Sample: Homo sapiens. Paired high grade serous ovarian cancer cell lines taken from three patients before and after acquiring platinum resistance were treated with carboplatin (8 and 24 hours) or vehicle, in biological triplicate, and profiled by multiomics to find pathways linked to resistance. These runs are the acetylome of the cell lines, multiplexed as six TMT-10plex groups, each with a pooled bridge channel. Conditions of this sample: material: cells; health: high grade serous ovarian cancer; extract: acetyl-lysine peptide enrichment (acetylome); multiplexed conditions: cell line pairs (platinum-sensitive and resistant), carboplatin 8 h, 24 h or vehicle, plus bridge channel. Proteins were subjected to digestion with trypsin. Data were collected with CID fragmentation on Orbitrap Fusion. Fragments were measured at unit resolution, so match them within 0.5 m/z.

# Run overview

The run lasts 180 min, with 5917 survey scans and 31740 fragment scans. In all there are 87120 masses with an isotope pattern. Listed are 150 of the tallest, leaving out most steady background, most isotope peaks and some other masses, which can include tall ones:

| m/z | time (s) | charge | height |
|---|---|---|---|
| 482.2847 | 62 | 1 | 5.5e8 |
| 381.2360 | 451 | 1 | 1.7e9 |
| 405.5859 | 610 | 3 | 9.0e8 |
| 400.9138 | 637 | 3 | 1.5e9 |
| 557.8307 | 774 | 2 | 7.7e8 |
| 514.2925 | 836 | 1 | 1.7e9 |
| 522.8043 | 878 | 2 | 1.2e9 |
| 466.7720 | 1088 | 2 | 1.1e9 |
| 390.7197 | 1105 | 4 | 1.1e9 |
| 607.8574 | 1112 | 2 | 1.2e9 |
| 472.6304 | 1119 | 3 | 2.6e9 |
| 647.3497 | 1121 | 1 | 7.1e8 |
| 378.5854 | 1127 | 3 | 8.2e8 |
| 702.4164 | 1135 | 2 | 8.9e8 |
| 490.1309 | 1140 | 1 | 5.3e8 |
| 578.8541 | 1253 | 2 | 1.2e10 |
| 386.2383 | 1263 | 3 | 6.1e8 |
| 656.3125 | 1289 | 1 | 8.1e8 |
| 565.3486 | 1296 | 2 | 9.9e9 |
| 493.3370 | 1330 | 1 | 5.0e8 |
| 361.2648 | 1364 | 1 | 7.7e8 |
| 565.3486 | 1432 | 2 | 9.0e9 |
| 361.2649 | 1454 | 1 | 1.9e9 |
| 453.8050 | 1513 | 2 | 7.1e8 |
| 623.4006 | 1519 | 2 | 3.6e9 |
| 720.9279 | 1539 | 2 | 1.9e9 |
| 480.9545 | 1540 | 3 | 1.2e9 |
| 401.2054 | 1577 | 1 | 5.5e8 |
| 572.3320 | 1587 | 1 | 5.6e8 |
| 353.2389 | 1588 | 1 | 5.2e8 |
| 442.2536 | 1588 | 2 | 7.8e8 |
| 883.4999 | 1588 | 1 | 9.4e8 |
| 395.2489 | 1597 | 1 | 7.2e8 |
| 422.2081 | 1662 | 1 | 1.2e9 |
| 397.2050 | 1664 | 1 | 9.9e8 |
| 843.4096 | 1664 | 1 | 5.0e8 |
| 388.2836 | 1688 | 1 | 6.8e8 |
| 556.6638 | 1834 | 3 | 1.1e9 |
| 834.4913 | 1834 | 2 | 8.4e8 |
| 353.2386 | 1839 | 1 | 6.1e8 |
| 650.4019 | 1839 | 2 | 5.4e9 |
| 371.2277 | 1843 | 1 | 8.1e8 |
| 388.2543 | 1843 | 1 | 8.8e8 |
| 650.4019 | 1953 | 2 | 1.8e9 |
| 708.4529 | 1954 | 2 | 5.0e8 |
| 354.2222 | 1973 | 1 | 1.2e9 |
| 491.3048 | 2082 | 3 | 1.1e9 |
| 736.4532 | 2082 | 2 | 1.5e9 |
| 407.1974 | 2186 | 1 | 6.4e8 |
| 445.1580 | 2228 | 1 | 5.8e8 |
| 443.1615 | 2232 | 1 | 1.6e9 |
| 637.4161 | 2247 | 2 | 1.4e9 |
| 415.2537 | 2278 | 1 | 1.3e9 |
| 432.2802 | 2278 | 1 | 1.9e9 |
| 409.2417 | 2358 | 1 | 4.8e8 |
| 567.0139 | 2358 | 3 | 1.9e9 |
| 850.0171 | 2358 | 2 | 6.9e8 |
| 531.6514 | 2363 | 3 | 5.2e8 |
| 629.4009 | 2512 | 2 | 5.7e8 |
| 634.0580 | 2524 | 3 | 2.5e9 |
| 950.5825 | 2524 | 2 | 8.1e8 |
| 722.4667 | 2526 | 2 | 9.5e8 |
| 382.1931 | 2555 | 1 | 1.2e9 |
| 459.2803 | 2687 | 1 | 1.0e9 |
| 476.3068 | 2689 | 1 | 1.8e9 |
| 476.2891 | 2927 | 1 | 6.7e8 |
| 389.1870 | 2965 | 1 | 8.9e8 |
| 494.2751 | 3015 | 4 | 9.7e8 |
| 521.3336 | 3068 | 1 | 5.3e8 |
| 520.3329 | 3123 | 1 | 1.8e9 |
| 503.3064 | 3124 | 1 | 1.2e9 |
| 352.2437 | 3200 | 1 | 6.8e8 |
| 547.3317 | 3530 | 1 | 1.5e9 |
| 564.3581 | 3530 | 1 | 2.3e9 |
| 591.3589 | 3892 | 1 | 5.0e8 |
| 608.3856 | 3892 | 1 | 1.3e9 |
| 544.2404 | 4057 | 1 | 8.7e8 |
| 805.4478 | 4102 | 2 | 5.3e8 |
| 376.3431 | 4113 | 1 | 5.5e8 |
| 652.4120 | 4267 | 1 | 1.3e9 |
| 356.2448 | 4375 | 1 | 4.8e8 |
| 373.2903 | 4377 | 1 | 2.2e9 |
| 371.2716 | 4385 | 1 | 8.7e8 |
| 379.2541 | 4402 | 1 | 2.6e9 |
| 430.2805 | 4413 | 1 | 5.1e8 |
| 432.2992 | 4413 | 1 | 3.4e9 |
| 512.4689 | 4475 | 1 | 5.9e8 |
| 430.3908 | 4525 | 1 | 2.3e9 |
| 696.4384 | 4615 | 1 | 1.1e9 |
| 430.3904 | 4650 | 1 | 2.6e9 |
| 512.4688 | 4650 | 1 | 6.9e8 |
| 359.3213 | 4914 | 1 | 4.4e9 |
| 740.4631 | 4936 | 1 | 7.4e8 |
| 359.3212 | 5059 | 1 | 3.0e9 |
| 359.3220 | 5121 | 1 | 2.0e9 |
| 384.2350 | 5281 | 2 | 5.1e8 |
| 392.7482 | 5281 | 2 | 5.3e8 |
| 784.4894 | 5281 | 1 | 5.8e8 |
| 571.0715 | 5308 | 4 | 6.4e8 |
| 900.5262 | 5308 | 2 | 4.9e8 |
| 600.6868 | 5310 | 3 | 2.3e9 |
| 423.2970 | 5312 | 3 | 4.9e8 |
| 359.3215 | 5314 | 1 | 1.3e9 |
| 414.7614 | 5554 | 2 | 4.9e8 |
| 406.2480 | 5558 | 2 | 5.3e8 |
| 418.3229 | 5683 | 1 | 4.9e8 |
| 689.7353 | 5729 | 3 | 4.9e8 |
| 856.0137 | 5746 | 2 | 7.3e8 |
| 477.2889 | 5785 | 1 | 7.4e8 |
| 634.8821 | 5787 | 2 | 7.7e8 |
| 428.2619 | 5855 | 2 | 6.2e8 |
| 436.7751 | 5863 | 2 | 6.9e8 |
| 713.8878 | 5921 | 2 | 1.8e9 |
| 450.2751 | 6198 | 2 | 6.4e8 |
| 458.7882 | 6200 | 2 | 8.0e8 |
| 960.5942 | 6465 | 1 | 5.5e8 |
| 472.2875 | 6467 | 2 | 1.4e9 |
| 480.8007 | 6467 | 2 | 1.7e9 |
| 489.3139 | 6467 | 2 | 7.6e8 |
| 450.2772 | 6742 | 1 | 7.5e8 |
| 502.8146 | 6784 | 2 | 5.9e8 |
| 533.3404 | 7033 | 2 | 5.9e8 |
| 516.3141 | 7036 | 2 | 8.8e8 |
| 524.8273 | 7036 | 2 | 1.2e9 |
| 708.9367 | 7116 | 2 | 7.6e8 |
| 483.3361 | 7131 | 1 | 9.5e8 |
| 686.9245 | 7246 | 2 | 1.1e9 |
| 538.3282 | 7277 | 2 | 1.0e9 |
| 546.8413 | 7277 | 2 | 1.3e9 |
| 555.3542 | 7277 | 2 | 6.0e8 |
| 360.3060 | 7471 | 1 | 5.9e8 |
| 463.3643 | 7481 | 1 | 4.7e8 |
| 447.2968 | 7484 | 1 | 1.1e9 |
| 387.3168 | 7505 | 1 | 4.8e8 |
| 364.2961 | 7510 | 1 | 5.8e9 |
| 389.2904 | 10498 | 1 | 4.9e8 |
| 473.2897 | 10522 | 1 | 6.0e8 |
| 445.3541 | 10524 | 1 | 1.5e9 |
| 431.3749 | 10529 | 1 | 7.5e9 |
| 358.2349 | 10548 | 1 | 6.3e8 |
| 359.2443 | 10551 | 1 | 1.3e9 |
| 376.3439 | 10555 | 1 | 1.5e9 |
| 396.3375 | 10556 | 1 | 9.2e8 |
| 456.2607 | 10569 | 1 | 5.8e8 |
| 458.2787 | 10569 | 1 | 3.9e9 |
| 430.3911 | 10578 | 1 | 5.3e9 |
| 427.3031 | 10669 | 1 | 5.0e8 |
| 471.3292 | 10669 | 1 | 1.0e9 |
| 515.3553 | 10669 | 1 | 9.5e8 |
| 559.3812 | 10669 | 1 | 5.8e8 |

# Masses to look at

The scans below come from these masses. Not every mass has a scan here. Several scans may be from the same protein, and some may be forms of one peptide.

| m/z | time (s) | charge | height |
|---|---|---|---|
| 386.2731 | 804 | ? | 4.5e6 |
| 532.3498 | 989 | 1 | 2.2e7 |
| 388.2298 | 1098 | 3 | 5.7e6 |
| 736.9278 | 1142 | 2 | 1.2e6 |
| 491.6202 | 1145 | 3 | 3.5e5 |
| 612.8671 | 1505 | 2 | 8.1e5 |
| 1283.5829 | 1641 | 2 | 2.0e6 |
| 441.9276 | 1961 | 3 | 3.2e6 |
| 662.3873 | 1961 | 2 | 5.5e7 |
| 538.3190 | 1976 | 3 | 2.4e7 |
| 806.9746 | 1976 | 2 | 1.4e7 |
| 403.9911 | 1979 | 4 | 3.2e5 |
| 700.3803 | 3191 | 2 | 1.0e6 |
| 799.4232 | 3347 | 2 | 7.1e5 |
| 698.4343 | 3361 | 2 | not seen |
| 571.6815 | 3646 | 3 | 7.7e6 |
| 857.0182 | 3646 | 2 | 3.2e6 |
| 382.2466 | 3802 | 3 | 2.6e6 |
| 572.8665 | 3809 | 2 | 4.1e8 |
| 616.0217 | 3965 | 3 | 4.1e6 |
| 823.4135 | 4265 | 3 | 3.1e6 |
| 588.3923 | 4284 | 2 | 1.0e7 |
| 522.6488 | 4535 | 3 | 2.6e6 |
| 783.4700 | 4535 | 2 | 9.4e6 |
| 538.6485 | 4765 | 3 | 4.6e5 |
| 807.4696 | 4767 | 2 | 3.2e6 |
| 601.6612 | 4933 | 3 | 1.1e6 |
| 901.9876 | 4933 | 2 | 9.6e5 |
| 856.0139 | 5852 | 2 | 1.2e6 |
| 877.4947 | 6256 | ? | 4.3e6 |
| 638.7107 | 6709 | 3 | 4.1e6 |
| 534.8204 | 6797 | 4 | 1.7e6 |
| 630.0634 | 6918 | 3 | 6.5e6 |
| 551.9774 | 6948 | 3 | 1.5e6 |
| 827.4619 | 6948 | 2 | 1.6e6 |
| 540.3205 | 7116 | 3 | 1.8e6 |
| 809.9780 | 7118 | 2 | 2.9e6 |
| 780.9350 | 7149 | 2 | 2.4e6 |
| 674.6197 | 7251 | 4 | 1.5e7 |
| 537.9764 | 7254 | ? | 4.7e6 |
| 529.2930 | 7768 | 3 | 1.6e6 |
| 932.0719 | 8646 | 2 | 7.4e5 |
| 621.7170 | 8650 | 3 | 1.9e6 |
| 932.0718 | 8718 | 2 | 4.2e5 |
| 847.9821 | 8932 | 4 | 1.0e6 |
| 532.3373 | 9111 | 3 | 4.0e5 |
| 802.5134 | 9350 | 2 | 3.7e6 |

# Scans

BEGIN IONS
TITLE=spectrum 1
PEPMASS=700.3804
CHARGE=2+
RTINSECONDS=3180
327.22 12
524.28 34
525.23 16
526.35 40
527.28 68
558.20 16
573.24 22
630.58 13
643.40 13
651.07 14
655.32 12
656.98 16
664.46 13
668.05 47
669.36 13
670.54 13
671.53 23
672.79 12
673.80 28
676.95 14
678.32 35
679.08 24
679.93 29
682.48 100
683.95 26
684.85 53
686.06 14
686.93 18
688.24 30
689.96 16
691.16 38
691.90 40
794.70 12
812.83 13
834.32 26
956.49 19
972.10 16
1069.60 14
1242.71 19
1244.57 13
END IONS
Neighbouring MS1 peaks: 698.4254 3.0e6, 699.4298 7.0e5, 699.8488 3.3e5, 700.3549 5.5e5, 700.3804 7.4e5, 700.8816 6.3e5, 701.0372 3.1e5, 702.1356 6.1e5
Candidate sequences: {"[TMT6plex]-TINLYYNNR": "75%", "something unlisted": "25%"}
From: E3 ubiquitin-protein ligase UBR4 (UBR4, Q5T4S7), if the peptide is right
Fragment matches: prec-H2O++ = 691.16; b5 = 834.32; b4 = 671.53; y7 = 956.49; b3 = 558.20; y8 = 1069.60; a4 = 643.40

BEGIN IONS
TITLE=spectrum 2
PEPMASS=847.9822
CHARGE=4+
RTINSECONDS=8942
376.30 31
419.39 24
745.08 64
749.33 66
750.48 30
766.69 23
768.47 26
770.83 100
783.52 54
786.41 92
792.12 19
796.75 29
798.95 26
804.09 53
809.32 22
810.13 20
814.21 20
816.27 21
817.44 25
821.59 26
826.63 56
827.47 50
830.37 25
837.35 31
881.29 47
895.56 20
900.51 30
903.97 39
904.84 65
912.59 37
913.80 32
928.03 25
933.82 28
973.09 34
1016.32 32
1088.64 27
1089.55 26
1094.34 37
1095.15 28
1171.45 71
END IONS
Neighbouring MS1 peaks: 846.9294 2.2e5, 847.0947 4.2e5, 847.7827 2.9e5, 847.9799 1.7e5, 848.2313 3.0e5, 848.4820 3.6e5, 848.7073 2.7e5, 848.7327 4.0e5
Candidate sequences: {"[TMT6plex]-VLVQVSYAIGVSHPLSISIFHYGTSQK[TMT6plex]": "90%"}
From: S-adenosylmethionine synthase isoform type-2 (MAT2A, P31153)
Fragment matches: y5 = 749.33; b21+++ = 826.63; y14++ = 903.97; y18++ = 1094.34; y6 = 912.59; y16++ = 1016.32; y1 = 376.30; b24+++ = 933.82; y12++ = 798.95; b5 = 768.47; b13++ = 792.12

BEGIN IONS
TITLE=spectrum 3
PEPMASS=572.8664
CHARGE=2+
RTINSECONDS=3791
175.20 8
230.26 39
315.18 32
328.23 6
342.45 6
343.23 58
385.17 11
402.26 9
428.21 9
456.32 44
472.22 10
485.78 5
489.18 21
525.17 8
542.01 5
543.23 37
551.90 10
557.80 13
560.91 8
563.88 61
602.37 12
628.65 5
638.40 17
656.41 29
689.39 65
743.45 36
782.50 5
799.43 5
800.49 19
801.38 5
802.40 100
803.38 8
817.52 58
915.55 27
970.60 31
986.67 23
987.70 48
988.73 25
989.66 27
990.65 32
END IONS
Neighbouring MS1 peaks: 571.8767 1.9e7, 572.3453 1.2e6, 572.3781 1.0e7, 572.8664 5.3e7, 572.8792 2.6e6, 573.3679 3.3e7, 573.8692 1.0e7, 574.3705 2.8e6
Candidate sequences: {"[TMT6plex]-LLSISGK[Acetyl]R": "99%"}
From: Nucleophosmin (NPM1, P06748)
Fragment matches: y7 = 802.40; y6 = 689.39; prec-H2O++ = 563.88; b1 = 343.23; b2 = 456.32; b3 = 543.23; b5 = 743.45; a1 = 315.18; b7 = 970.60; b4 = 656.41; y4 = 489.18; b6 = 800.49; b4-H2O = 638.40; y5 = 602.37; y3-NH3 = 385.17; y4-NH3 = 472.22; y3 = 402.26; a2 = 428.21; y1 = 175.20; y7 isotope = 803.38; y2-NH3 = 328.23; b6-H2O = 782.50; b7++ = 485.78; b6 isotope = 801.38

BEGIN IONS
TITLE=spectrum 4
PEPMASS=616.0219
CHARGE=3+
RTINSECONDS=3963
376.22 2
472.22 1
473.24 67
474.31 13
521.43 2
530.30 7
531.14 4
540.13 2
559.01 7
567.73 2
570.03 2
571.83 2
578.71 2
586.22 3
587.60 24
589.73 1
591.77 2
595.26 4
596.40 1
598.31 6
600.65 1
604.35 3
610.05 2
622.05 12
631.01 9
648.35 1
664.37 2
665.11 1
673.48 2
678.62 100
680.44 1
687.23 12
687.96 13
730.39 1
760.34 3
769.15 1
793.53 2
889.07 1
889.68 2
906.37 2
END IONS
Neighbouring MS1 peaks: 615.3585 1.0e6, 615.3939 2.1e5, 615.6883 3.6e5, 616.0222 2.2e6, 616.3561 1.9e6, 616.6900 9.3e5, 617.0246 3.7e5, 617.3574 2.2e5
Candidate sequences: {"[TMT6plex]-MQASIEK[Acetyl]GGSLPK[TMT6plex]": "99%"}
From: Nucleophosmin (NPM1, P06748)
Fragment matches: y2 = 473.24; b9++ = 587.60; y2 isotope = 474.31; b10-H2O++ = 622.05; b11++ = 687.23; b10++ = 631.01; b8++ = 559.01; b7++ = 530.30; y3 = 586.22; b5 = 760.34; y4 = 673.48

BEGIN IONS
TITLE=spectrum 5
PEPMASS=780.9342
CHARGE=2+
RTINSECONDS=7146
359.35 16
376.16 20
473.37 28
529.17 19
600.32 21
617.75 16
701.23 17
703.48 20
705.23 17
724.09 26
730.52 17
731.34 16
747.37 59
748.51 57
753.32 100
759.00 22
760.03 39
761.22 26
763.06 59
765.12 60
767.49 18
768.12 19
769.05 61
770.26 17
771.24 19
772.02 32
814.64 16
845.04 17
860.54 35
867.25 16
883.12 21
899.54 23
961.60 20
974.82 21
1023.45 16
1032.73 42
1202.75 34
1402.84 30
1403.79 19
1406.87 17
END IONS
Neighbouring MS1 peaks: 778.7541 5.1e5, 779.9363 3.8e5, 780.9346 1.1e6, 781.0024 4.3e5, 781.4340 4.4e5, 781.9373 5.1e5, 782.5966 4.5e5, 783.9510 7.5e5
Candidate sequences: {"[TMT6plex]-EGIAFLYSLYR": "99%"}
From: DNA excision repair protein ERCC-6-like (ERCC6L, Q2NKX8)
Fragment matches: b5 = 747.37; y8 = 1032.73; b6 = 860.54; y10 = 1202.75; prec-H2O++ = 772.02; b4 = 600.32; y7 = 961.60; b3 = 529.17; y5 = 701.23; b7 = 1023.45; b1 = 359.35; y6 = 814.64

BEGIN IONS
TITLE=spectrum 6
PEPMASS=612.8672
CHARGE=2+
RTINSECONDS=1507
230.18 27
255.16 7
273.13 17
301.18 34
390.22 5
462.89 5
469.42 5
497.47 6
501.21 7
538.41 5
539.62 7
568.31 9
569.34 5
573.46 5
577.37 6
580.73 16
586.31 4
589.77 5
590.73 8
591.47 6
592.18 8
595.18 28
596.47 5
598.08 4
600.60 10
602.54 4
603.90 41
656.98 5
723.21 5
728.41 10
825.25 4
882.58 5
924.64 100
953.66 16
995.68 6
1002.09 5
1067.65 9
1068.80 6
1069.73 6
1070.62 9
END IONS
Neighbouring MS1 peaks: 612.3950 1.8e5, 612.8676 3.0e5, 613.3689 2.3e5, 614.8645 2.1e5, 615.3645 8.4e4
Candidate sequences: {"[TMT6plex]-APVASK[Acetyl]GAPR": "99%"}
From: Ribosomal protein S6 kinase alpha-4 (RPS6KA4, O75676)
Fragment matches: y9 = 924.64; prec-H2O++ = 603.90; b1 = 301.18; a1 = 273.13; b8 = 953.66; y7 = 728.41; b4 = 568.31; y2-NH3 = 255.16; b3 = 497.47; b7 = 882.58; y9++ = 462.89; a3 = 469.42

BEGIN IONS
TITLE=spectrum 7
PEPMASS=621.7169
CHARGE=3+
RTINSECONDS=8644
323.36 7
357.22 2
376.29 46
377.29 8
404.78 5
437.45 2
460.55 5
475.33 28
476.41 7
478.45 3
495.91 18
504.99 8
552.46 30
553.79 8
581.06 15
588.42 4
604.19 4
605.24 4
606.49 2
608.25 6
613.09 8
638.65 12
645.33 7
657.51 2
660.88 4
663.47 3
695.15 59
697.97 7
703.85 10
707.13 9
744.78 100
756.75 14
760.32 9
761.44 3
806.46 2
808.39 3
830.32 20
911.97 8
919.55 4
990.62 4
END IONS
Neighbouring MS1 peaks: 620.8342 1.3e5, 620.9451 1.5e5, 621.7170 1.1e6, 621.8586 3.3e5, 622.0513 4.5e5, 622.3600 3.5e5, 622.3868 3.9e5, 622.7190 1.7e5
Candidate sequences: {"[TMT6plex]-TSFIGAIAIGDLVK[TMT6plex]": "99%"}
From: T-complex protein 1 subunit beta (CCT2, P78371)
Fragment matches: b13++ = 744.78; b12++ = 695.15; y1 = 376.29; b9++ = 552.46; y2 = 475.33; b8++ = 495.91; b10++ = 581.06; b11++ = 638.65; y5 = 760.32; y1 isotope = 377.29; y2 isotope = 476.41; b7++ = 460.55; y3 = 588.42; b7 = 919.55; b8 = 990.62; y5 isotope = 761.44; b6 = 806.46

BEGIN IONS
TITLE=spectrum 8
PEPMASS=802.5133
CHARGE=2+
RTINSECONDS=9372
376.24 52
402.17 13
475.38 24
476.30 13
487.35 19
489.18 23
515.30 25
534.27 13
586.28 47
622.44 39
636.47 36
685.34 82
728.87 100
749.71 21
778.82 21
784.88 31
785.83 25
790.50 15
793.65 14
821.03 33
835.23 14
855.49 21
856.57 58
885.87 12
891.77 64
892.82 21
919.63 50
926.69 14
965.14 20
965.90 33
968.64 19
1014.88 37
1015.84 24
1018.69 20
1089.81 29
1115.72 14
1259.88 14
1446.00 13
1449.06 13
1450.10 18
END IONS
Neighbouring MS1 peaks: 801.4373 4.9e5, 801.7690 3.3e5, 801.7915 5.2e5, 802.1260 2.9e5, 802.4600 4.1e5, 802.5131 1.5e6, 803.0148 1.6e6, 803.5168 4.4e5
Candidate sequences: {"[TMT6plex]-DGIAVIGIFLK[TMT6plex]": "80%", "[TMT6plex]-DGLAVLGIFLK[TMT6plex]": "15%"}
From: Carbonic anhydrase 3 (CA3, P07451) (or a close relative)
Fragment matches under the best match: b5 = 685.34; y1 = 376.24; y6 = 919.63; b4 = 586.28; y3 = 636.47; y8 = 1089.81; b3 = 515.30; b7 = 855.49; y4 = 749.71; y7 = 1018.69; b8 = 968.64; a3 = 487.35; y10 = 1259.88; b9 = 1115.72; prec-H2O++ = 793.65; b2 = 402.17

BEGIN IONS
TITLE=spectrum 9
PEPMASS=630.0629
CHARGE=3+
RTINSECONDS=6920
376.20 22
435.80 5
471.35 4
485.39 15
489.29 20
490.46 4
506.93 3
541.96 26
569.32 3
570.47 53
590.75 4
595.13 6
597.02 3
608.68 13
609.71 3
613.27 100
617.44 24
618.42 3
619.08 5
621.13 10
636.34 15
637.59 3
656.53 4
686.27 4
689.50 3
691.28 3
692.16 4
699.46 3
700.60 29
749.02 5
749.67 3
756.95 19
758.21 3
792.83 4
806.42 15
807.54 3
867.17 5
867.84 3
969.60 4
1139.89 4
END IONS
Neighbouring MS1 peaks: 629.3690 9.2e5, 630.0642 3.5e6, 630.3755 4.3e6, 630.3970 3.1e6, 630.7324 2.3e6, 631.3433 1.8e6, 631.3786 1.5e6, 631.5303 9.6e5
Candidate sequences: {"[TMT6plex]-QRDGIAVIGIFLK[TMT6plex]": "99%"}
From: Carbonic anhydrase 3 (CA3, P07451)
Fragment matches: b9++ = 570.47; b11++ = 700.60; b8++ = 541.96; y1 = 376.20; y2 = 489.29; b12++ or y12-H2O++ = 756.95; y5 = 806.42; y3 = 636.34; b7++ = 485.39; b6++ = 435.80; b7 = 969.60; y2-H2O = 471.35; y2 isotope = 490.46; b4 = 686.27; y5 isotope = 807.54

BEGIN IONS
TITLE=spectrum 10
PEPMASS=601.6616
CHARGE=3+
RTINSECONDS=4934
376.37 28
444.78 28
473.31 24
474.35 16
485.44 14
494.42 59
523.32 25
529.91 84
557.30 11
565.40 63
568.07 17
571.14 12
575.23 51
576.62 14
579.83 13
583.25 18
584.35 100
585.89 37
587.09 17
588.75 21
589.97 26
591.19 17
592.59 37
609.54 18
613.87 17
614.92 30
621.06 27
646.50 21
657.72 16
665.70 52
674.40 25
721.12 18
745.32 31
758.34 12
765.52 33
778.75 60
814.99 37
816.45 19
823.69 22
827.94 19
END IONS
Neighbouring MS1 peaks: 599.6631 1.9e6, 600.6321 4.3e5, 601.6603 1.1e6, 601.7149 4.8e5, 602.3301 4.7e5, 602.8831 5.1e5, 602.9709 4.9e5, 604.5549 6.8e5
Candidate sequences: {"[TMT6plex]-SLEEEK[Acetyl]AAVTEAVR": "99%"}
From: Serine--tRNA ligase, mitochondrial (SARS2, Q9NP81)
Fragment matches: b7++ = 529.91; b8++ = 565.40; b10++ = 665.70; y5 = 575.23; b13++ = 814.99; b12++ = 765.52; y7 = 745.32; b9++ = 614.92; y6 = 674.40; y8 = 816.45

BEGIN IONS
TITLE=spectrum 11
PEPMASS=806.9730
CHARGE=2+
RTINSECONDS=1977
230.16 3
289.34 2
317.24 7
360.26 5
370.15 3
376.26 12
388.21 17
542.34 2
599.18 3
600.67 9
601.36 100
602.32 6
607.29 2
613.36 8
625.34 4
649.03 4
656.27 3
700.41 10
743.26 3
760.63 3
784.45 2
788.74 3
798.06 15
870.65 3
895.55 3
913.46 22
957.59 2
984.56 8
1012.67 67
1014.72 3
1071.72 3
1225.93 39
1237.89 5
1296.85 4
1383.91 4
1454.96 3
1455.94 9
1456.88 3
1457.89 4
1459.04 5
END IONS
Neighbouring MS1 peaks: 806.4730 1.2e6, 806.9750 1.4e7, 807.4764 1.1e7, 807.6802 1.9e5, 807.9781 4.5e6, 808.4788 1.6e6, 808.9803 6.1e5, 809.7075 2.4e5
Candidate sequences: {"[TMT6plex]-SAPGGGSK[Acetyl]VPQK[TMT6plex]": "99%"}
From: Nucleophosmin (NPM1, P06748)
Fragment matches: y3 = 601.36; b9 = 1012.67; y10 = 1225.93; b8 = 913.46; b2 = 388.21; prec-H2O++ = 798.06; y1 = 376.26; y4 = 700.41; y10++ = 613.36; a9 = 984.56; b1 = 317.24; y3 isotope = 602.32; a2 = 360.26; b11 = 1237.89; y11++ = 649.03; y11 = 1296.85; b6 = 656.27; y5 = 870.65; y8 = 1071.72; b7 = 743.26; b5 = 599.18; y7 = 1014.72; b2-H2O = 370.15; b8-H2O = 895.55; a1 = 289.34; y6 = 957.59; b4 = 542.34

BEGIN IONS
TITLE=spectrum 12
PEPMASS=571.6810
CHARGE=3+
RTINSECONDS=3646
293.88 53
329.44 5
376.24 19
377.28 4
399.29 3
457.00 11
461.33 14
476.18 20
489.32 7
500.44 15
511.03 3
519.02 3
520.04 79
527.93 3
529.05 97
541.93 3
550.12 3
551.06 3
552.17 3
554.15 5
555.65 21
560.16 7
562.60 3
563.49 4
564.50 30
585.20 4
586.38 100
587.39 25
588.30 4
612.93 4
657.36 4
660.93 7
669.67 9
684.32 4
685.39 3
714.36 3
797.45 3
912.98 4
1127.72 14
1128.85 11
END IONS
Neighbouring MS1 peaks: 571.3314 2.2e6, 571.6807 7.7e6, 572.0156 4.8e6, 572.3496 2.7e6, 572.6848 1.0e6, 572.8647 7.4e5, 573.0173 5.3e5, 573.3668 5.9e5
Candidate sequences: {"[TMT6plex]-GQK[Acetyl]VLDSGAPIK[TMT6plex]": "99%"}
From: ATP synthase F(1) complex subunit beta, mitochondrial (ATP5F1B, P06576)
Fragment matches: y3 = 586.38; b8++ = 529.05; b8-H2O++ = 520.04; b9++ = 564.50; y3 isotope = 587.39; y1 = 376.24; b7++ = 500.44; b9 = 1127.72; b6++ = 457.00; b11++ = 669.67; y2 = 489.32; y4++ = 329.44; y1 isotope = 377.28; b10++ = 612.93; b4 = 684.32; b3 = 585.20; y4 = 657.36; b5++ = 399.29; b5 = 797.45

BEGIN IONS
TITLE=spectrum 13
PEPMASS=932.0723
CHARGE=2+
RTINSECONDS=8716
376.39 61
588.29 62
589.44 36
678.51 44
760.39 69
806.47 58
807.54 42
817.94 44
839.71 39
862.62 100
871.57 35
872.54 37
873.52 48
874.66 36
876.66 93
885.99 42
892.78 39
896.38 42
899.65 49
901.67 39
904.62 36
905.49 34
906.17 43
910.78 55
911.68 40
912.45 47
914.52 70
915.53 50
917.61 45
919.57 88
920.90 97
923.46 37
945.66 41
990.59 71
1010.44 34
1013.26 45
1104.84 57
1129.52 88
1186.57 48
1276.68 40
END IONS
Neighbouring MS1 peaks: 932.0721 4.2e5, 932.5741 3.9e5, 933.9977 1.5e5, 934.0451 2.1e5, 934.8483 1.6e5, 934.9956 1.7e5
The same neutral mass as scan 7, in a different charge state. Recurring here: scan 7's b6, b7, b8, y1, y3 and y5.
Candidate sequences: {"[TMT6plex]-TSFIGAIAIGDLVK[TMT6plex]": "99%"}
From: T-complex protein 1 subunit beta (CCT2, P78371)
Fragment matches: b7 = 919.57; b8 = 990.59; y5 = 760.39; y3 = 588.29; y1 = 376.39; b6 = 806.47; y6 = 873.52; b4 = 678.51; prec-H2O++ = 923.46

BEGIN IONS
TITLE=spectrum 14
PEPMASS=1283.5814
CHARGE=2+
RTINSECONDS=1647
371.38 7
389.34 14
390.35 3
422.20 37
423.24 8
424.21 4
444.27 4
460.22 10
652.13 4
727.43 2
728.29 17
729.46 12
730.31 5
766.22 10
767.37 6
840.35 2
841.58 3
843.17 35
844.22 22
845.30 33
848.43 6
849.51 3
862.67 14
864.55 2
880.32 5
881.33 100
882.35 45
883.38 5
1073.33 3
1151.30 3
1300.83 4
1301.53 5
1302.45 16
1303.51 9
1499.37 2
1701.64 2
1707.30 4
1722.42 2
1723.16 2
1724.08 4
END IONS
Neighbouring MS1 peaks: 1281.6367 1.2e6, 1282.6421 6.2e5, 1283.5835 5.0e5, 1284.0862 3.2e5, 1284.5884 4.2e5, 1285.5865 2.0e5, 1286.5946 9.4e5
Candidate sequences: no peptide assigned

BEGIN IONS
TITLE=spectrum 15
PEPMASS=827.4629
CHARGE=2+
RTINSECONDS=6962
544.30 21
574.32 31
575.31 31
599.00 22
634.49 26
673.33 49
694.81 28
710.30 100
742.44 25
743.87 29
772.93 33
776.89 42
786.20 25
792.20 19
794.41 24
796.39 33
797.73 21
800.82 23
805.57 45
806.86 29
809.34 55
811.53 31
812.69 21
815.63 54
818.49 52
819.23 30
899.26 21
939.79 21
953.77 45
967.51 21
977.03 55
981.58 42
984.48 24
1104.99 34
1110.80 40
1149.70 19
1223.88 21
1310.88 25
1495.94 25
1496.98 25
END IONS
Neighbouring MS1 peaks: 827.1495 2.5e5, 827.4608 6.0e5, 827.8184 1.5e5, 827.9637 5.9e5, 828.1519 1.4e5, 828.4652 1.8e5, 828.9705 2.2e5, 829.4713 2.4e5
Candidate sequences: {"[TMT6plex]-NSLEFFTVLAQR": "90%"}
From: Guanine nucleotide-binding protein-like 3 (GNL3, Q9BVP2)
Fragment matches: prec-H2O++ = 818.49; b4 = 673.33; y8 = 981.58; y9 = 1110.80; y11 = 1310.88; b3 = 544.30; y10 = 1223.88; b6 = 967.51; b8-H2O = 1149.70

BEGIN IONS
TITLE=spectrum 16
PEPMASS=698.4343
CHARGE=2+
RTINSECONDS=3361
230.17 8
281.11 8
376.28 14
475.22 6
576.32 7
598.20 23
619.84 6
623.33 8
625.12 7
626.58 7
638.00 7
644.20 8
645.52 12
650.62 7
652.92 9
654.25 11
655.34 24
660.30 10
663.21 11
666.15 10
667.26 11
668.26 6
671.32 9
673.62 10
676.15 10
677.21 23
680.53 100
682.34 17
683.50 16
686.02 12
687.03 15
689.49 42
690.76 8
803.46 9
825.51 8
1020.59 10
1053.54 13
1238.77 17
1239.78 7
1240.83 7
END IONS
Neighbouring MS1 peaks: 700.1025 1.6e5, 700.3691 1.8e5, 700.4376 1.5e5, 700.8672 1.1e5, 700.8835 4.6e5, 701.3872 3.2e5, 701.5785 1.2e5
Candidate sequences: {"[TMT6plex]-ISYASK[Acetyl]VK[TMT6plex]": "90%"}
From: FMR1-interacting protein NUFIP2 (NUFIP2, Q7Z417)
Fragment matches: prec-H2O++ = 689.49; y1 = 376.28; y7 = 1053.54; y3 = 645.52; b7 = 1020.59; y5 = 803.46; b3-NH3 = 576.32; y2 = 475.22

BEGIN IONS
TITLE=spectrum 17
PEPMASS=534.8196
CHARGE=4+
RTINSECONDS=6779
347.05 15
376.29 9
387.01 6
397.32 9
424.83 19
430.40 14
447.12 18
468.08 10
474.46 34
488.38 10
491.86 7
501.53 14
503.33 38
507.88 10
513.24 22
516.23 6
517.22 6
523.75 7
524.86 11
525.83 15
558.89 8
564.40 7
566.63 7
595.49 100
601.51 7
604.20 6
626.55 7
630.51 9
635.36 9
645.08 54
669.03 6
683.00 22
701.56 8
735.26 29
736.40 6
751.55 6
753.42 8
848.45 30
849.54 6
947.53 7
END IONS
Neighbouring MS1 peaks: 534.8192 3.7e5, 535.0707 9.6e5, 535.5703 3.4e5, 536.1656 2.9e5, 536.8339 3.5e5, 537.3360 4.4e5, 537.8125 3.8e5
Candidate sequences: {"[TMT6plex]-VYGGEIVLALEHLHK[TMT6plex]": "99%"}
From: Ribosomal protein S6 kinase alpha-4 (RPS6KA4, O75676)
Fragment matches: y8++ = 595.49; y9++ = 645.08; y6++ = 503.33; b7++ = 474.46; b6 = 848.45; b5 = 735.26; y2 = 513.24; y9+++ = 430.40; y10+++ = 468.08; y8+++ = 397.32; y1 = 376.29; y10++ = 701.56; y3 = 626.55; b7 = 947.53; b6 isotope = 849.54; b5 isotope = 736.40

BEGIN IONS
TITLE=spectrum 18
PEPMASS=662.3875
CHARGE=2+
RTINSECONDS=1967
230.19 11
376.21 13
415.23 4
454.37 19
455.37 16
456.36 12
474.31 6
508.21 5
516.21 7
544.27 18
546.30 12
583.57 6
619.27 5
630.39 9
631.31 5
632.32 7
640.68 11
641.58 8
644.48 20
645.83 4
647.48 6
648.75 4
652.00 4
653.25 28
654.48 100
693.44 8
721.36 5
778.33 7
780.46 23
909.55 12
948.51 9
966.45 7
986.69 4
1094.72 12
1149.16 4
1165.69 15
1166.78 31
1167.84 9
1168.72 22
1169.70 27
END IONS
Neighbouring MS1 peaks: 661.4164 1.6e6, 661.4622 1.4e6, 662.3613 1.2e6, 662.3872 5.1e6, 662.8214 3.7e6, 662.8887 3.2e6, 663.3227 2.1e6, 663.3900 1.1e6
Candidate sequences: {"[TMT6plex]-GQESFK[Acetyl]K[TMT6plex]": "99%"}
From: Nucleophosmin (NPM1, P06748)
Fragment matches: prec-H2O++ = 653.25; y4 = 780.46; b3 = 544.27; y1 = 376.21; y2 = 546.30; y5 = 909.55; b6 = 948.51; y3 = 693.44; a3 = 516.21; b5 = 778.33; b4 = 631.31; b2 = 415.23

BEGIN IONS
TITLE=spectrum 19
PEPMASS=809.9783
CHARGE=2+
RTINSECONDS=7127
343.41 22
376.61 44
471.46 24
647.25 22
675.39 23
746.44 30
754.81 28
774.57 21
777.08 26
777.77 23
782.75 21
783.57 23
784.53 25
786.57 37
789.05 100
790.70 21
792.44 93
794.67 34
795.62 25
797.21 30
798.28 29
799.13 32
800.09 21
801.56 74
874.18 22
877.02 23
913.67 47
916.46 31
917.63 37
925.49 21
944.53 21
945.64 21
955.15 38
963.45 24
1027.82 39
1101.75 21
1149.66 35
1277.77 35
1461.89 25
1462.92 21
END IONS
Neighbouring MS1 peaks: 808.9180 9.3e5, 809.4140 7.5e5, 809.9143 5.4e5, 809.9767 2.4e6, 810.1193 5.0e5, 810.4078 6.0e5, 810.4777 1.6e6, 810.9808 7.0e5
Candidate sequences: {"[TMT6plex]-LQGFAAVLAIGSSR": "90%"}
From: E3 ubiquitin-protein ligase UBR4 (UBR4, Q5T4S7)
Fragment matches: b7 = 916.46; b5 = 746.44; y8-H2O = 784.53; b2 = 471.46; b4 = 675.39; a4 = 647.25; b1 or y7-H2O++ = 343.41; y10 = 944.53

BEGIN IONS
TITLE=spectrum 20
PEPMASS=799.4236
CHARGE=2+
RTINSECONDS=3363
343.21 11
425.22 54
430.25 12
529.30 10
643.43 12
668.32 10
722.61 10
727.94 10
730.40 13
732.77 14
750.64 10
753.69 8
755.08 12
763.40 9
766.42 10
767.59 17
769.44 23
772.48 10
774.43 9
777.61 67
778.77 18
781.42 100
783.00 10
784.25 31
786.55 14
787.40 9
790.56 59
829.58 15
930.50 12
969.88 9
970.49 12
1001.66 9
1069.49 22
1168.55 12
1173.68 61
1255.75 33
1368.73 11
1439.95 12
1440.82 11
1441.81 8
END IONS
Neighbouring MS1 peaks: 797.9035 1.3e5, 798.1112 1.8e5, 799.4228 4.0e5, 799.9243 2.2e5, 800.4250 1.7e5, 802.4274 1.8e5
Candidate sequences: not identified

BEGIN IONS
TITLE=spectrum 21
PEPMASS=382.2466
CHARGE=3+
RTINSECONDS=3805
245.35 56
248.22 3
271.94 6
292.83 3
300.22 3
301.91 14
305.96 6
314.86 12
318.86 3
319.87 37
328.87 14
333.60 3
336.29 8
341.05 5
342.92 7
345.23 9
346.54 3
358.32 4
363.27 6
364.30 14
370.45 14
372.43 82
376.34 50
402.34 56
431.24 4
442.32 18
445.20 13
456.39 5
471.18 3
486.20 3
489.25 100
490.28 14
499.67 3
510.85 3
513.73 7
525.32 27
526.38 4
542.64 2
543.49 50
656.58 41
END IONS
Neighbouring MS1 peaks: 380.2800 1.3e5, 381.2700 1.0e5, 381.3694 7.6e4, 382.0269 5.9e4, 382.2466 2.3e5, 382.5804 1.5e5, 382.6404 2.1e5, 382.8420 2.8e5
Same neutral mass as scan 3, in a different charge state and at about the same time. Shared peaks include that scan's b2, b3, b4, y3 and y4.
Candidate sequences: {"[TMT6plex]-LLSISGK[Acetyl]R": "99%"}
From: Nucleophosmin (NPM1, P06748)
Fragment matches: y4 = 489.25; b5++ = 372.43; y4++ = 245.35; y3 = 402.34; b3 = 543.49; prec-H2O+++ = 376.34; b4 = 656.58; b4-H2O++ = 319.87; b3-H2O = 525.32; y5++ = 301.91; y4 isotope = 490.28; b4++ = 328.87; y2 = 345.23; y6-H2O++ = 336.29; b2 = 456.39; b3-H2O isotope = 526.38

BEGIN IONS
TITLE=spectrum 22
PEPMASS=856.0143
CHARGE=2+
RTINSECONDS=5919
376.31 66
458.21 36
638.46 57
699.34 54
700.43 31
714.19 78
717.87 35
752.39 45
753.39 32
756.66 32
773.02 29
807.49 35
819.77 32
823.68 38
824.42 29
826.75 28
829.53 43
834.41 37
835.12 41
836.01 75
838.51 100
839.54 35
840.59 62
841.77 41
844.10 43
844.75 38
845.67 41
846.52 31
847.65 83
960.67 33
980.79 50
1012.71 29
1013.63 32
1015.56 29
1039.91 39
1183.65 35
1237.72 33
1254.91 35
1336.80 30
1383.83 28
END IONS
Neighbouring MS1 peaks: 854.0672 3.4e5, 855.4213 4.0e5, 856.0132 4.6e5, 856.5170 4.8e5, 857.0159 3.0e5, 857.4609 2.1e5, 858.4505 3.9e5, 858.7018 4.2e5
Candidate sequences: {"[TMT6plex]-VEAK[Acetyl]FINYVK[TMT6plex]": "99%"}
From: Nucleophosmin (NPM1, P06748)
Fragment matches: y1 = 376.31; y3 = 638.46; b4 = 699.34; y4 = 752.39; b2 = 458.21; b4 isotope = 700.43; y6 = 1012.71

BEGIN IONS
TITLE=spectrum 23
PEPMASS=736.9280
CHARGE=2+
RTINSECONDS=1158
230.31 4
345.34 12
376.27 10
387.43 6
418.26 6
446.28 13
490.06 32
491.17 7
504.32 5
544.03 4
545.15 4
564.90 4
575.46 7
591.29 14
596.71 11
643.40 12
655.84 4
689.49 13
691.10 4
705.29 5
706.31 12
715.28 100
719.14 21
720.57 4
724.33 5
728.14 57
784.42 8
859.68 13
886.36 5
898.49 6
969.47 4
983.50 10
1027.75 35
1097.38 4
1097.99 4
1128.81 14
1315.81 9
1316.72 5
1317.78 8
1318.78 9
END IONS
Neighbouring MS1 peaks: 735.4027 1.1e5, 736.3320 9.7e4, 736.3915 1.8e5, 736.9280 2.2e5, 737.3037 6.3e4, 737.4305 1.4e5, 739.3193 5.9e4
Candidate sequences: {"[TMT6plex]-DTPAK[Acetyl]NAQK[TMT6plex]": "99%"}
From: Nucleophosmin (NPM1, P06748)
Fragment matches: prec-H2O++ = 728.14; y7 = 1027.75; y8 = 1128.81; b2 = 446.28; y4 = 689.49; y5 = 859.68; b1 = 345.34; y1 = 376.27; b5 = 784.42; y3 = 575.46; a2 = 418.26; b6 = 898.49; y2 = 504.32; y8++ = 564.90; b7 = 969.47

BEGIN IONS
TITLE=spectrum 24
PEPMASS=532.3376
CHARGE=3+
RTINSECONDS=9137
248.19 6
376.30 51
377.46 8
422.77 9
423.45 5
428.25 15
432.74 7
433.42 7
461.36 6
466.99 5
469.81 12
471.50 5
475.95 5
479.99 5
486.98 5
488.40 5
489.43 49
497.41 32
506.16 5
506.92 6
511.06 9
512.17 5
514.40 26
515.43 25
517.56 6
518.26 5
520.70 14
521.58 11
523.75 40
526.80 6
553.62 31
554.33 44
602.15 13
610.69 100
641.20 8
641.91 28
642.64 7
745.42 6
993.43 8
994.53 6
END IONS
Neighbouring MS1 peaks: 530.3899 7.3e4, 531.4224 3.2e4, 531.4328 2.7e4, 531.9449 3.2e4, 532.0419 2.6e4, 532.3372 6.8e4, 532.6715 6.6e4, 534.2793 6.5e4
Candidate sequences: {"[TMT6plex]-M[Oxidation]MQK[TMT6plex]LLK[TMT6plex]": "60%", "[TMT6plex]-LRYTTEIIK[TMT6plex]": "20%", "something unlisted": "20%"}
Fragment matches under the best match: b6++ = 610.69; y1 = 376.30; y2 = 489.43; b4++ = 497.41; b5++ = 553.62; b4 = 993.43; y1 isotope = 377.46; b4 isotope = 994.53; b4-H2O++ = 488.40

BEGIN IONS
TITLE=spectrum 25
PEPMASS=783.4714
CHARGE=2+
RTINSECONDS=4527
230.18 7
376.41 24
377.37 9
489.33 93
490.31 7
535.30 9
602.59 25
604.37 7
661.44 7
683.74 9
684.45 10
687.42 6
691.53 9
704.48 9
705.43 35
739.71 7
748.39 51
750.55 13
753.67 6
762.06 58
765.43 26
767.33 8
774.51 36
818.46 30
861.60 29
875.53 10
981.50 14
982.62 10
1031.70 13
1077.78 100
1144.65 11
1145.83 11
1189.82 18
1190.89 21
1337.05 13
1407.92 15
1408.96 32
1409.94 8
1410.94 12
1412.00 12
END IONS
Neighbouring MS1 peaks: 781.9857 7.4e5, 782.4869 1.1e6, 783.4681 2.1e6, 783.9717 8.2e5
Candidate sequences: {"[TMT6plex]-FGTK[Acetyl]LGSDIK[TMT6plex]": "99%"}
From: 3-ketoacyl-CoA thiolase, mitochondrial (ACAA2, P42765)
Fragment matches: b8 = 1077.78; y2 = 489.33; y5 = 748.39; prec-H2O++ = 774.51; b4 = 705.43; b5 = 818.46; y6 = 861.60; y1 = 376.41; b9 = 1190.89; y9 = 1189.82; y7 = 1031.70; b6 = 875.53; b3 = 535.30; y4 = 691.53; y3 = 604.37; y2 isotope = 490.31; b4-H2O = 687.42

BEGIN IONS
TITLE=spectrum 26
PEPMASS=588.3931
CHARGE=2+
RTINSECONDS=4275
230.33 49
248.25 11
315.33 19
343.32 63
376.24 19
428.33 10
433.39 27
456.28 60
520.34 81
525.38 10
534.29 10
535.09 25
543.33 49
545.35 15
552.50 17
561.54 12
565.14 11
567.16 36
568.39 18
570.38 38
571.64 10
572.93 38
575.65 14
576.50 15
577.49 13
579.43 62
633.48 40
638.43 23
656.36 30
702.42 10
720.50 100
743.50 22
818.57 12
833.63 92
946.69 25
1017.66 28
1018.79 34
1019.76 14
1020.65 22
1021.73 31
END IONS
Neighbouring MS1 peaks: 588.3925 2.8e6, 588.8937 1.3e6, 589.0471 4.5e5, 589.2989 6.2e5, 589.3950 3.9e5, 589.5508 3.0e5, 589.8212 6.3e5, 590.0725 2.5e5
Candidate sequences: {"[TMT6plex]-LLSISGK[TMT6plex]": "50%", "[TMT6plex]-LLSLSGK[TMT6plex]": "50%"}
From: Nucleophosmin (NPM1, P06748) (or a close relative)
Fragment matches under the best match: y5 = 720.50; y6 = 833.63; y3 = 520.34; b1 = 343.32; prec-H2O++ = 579.43; b2 = 456.28; b3 = 543.33; y4 = 633.48; b4 = 656.36; y2 = 433.39; b4-H2O = 638.43; b5 = 743.50; a1 = 315.33; y1 = 376.24; b3-H2O = 525.38; a2 = 428.33; y5-H2O = 702.42

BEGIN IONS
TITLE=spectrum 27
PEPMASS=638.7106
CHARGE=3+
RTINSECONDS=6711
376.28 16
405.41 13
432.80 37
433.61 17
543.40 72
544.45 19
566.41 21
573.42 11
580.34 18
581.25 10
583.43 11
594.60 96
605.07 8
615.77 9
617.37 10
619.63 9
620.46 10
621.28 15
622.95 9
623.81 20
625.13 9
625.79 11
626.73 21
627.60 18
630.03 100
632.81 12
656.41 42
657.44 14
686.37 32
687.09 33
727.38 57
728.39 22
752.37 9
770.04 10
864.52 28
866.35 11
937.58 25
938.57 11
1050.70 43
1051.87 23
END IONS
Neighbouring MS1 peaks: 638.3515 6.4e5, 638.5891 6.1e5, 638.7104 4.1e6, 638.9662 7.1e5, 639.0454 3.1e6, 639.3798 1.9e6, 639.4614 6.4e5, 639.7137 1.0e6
Candidate sequences: {"[TMT6plex]-FLYVGGALHALPTGLR": "90%"}
From: Protoporphyrinogen oxidase (PPOX, P50336)
Fragment matches: b10++ = 630.03; b9++ = 594.60; y5 = 543.40; y7 = 727.38; b8 = 1050.70; y6 = 656.41; y8++ = 432.80; b11++ = 686.37; y8 = 864.52; b7 = 937.58; b8 isotope = 1051.87; y7 isotope = 728.39; y5 isotope = 544.45; y6 isotope = 657.44; prec-H2O+++ = 632.81; b7 isotope = 938.57; b4 = 752.37

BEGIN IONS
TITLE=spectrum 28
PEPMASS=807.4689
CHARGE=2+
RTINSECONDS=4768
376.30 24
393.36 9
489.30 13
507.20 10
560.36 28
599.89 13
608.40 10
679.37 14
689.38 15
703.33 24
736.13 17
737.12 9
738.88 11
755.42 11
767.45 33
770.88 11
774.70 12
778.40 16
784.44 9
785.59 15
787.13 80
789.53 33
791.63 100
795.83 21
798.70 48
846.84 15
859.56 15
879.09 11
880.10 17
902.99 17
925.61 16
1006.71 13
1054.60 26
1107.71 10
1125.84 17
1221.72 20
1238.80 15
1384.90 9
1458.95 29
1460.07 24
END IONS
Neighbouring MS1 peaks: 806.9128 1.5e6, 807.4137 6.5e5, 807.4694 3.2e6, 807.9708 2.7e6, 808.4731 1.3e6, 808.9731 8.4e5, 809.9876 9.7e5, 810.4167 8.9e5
Candidate sequences: {"[TMT6plex]-YNTFK[Acetyl]EALK[TMT6plex]": "99%"}
From: Carbonic anhydrase 3 (CA3, P07451)
Fragment matches: prec-H2O++ = 798.70; y3 = 560.36; b6 = 1054.60; y1 = 376.30; y8 = 1221.72; b7 = 1125.84; b5 = 925.61; b8 = 1238.80; y4 = 689.38; y5 = 859.56; y6 = 1006.71; y2 or b2-H2O = 489.30; b4 = 755.42; y7 = 1107.71; b2 = 507.20; b3 = 608.40; b1 = 393.36

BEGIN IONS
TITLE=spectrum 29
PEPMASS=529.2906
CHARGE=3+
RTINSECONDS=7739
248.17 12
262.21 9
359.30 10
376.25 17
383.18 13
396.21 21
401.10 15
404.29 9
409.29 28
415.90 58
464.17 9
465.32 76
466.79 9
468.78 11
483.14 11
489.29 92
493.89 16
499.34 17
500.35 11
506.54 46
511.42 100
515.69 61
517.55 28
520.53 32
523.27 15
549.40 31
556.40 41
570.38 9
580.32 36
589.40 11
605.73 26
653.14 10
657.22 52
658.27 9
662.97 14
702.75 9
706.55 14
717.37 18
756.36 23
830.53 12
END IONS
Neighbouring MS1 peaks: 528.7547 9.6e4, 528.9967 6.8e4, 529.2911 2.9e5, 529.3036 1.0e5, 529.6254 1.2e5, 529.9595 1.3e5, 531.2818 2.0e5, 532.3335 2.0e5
Candidate sequences: {"[TMT6plex]-DPQFLVTFFSR": "99%"}
From: UPF0598 protein C8orf82 (C8orf82, Q6P1X6)
Fragment matches: b6++ = 465.32; b7++ = 515.69; b5++ = 415.90; y5 = 657.22; y4 = 556.40; b8-H2O++ = 580.32; y3 = 409.29; y6 = 756.36; b4 = 717.37; b9++ = 662.97; b10++ = 706.55; b5 = 830.53; b8++ = 589.40; y2 = 262.21; y5 isotope = 658.27; b3 = 570.38

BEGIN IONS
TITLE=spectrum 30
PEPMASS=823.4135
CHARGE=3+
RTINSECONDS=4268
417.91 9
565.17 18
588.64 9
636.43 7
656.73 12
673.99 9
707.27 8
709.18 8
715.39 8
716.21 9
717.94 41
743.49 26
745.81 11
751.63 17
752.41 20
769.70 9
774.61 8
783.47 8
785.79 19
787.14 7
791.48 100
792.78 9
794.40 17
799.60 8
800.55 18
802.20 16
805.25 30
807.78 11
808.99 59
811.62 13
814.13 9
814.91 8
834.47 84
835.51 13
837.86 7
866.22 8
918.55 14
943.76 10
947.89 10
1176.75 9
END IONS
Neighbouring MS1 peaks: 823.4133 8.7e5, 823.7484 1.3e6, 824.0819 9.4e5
Candidate sequences: {"[TMT6plex]-SFENSPGDLGNSSLPTAGYK[Acetyl]R": "90%"}
From: Protein AF-10 (MLLT10, P55197)
Fragment matches: y7 = 834.47; b14-H2O++ = 808.99; b12++ = 717.94; y4 or a3 = 565.17; b5 = 794.40; y7 isotope = 835.51; b17-H2O++ = 943.76; y7++ = 417.91; b9 = 1176.75; b4 = 707.27; b15++ = 866.22; y16++ = 837.86; y5 = 636.43

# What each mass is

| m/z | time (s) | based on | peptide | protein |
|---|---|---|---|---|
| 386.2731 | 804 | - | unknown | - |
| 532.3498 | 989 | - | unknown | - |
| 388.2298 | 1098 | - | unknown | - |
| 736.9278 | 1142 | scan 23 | [TMT6plex]-DTPAK[Acetyl]NAQK[TMT6plex] | NPM1 |
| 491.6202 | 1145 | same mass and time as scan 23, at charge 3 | [TMT6plex]-DTPAK[Acetyl]NAQK[TMT6plex] | NPM1 |
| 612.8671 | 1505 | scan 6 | [TMT6plex]-APVASK[Acetyl]GAPR | RPS6KA4 |
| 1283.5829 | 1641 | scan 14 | unknown | - |
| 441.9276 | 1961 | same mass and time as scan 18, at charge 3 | [TMT6plex]-GQESFK[Acetyl]K[TMT6plex] | NPM1 |
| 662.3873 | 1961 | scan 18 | [TMT6plex]-GQESFK[Acetyl]K[TMT6plex] | NPM1 |
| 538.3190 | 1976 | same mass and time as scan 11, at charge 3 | [TMT6plex]-SAPGGGSK[Acetyl]VPQK[TMT6plex] | NPM1 |
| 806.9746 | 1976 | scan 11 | [TMT6plex]-SAPGGGSK[Acetyl]VPQK[TMT6plex] | NPM1 |
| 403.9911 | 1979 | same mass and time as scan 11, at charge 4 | [TMT6plex]-SAPGGGSK[Acetyl]VPQK[TMT6plex] | NPM1 |
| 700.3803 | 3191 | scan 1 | [TMT6plex]-TINLYYNNR (uncertain) | UBR4, if the peptide is right |
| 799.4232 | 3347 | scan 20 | unknown | - |
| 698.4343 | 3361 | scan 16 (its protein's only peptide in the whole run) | [TMT6plex]-ISYASK[Acetyl]VK[TMT6plex] | NUFIP2 (rests on one peptide) |
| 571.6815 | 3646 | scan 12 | [TMT6plex]-GQK[Acetyl]VLDSGAPIK[TMT6plex] | ATP5F1B |
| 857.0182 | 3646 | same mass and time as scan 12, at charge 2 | [TMT6plex]-GQK[Acetyl]VLDSGAPIK[TMT6plex] | ATP5F1B |
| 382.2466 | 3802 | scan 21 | [TMT6plex]-LLSISGK[Acetyl]R | NPM1 |
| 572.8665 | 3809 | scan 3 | [TMT6plex]-LLSISGK[Acetyl]R | NPM1 |
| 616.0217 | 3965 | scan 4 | [TMT6plex]-MQASIEK[Acetyl]GGSLPK[TMT6plex] | NPM1 |
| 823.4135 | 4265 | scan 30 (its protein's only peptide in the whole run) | [TMT6plex]-SFENSPGDLGNSSLPTAGYK[Acetyl]R | MLLT10 (rests on one peptide) |
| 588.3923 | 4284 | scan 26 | [TMT6plex]-LLSISGK[TMT6plex] (I or L uncertain) | NPM1 (or a close relative) |
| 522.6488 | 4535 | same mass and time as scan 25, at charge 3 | [TMT6plex]-FGTK[Acetyl]LGSDIK[TMT6plex] | ACAA2 |
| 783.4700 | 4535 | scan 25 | [TMT6plex]-FGTK[Acetyl]LGSDIK[TMT6plex] | ACAA2 |
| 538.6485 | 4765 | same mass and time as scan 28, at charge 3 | [TMT6plex]-YNTFK[Acetyl]EALK[TMT6plex] | CA3 |
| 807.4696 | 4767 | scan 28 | [TMT6plex]-YNTFK[Acetyl]EALK[TMT6plex] | CA3 |
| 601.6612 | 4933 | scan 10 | [TMT6plex]-SLEEEK[Acetyl]AAVTEAVR | SARS2 |
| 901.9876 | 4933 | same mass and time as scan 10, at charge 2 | [TMT6plex]-SLEEEK[Acetyl]AAVTEAVR | SARS2 |
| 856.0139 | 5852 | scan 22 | [TMT6plex]-VEAK[Acetyl]FINYVK[TMT6plex] | NPM1 |
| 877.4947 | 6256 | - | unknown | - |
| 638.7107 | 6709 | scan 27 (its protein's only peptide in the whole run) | [TMT6plex]-FLYVGGALHALPTGLR | PPOX (rests on one peptide) |
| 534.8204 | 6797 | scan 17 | [TMT6plex]-VYGGEIVLALEHLHK[TMT6plex] | RPS6KA4 |
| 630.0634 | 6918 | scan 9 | [TMT6plex]-QRDGIAVIGIFLK[TMT6plex] | CA3 |
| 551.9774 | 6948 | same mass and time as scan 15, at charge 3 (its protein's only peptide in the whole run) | [TMT6plex]-NSLEFFTVLAQR | GNL3 (rests on one peptide) |
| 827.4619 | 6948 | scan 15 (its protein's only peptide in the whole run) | [TMT6plex]-NSLEFFTVLAQR | GNL3 (rests on one peptide) |
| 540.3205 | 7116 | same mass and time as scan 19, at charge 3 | [TMT6plex]-LQGFAAVLAIGSSR | UBR4 |
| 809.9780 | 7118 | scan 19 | [TMT6plex]-LQGFAAVLAIGSSR | UBR4 |
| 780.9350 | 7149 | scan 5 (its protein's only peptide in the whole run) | [TMT6plex]-EGIAFLYSLYR | ERCC6L (rests on one peptide) |
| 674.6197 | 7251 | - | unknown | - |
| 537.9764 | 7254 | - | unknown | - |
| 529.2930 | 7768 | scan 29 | [TMT6plex]-DPQFLVTFFSR | C8orf82 |
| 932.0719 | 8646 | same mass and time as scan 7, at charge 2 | [TMT6plex]-TSFIGAIAIGDLVK[TMT6plex] | CCT2 |
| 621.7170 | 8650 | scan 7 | [TMT6plex]-TSFIGAIAIGDLVK[TMT6plex] | CCT2 |
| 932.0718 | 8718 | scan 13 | [TMT6plex]-TSFIGAIAIGDLVK[TMT6plex] | CCT2 |
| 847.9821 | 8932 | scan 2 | [TMT6plex]-VLVQVSYAIGVSHPLSISIFHYGTSQK[TMT6plex] | MAT2A |
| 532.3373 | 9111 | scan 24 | [TMT6plex]-M[Oxidation]MQK[TMT6plex]LLK[TMT6plex] (uncertain) | - |
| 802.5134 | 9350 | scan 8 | [TMT6plex]-DGIAVIGIFLK[TMT6plex] (I or L uncertain) | CA3 (or a close relative) |

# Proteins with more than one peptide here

- Scans 3, 4, 11, 18, 21, 22, 23 and 26: 7 peptides of Nucleophosmin (NPM1, P06748). These scans cover residues 135-154, 198-206, 224-230 and 251-273 of its 294 residues. 1 of the peptides could also come from a close relative.
- Scans 6 and 17: 2 peptides of Ribosomal protein S6 kinase alpha-4 (RPS6KA4, O75676). These scans cover residues 140-154 and 754-763 of its 772 residues.
- Scans 8, 9 and 28: 3 peptides of Carbonic anhydrase 3 (CA3, P07451). These scans cover residues 127-148 of its 260 residues. 1 of the peptides could also come from a close relative.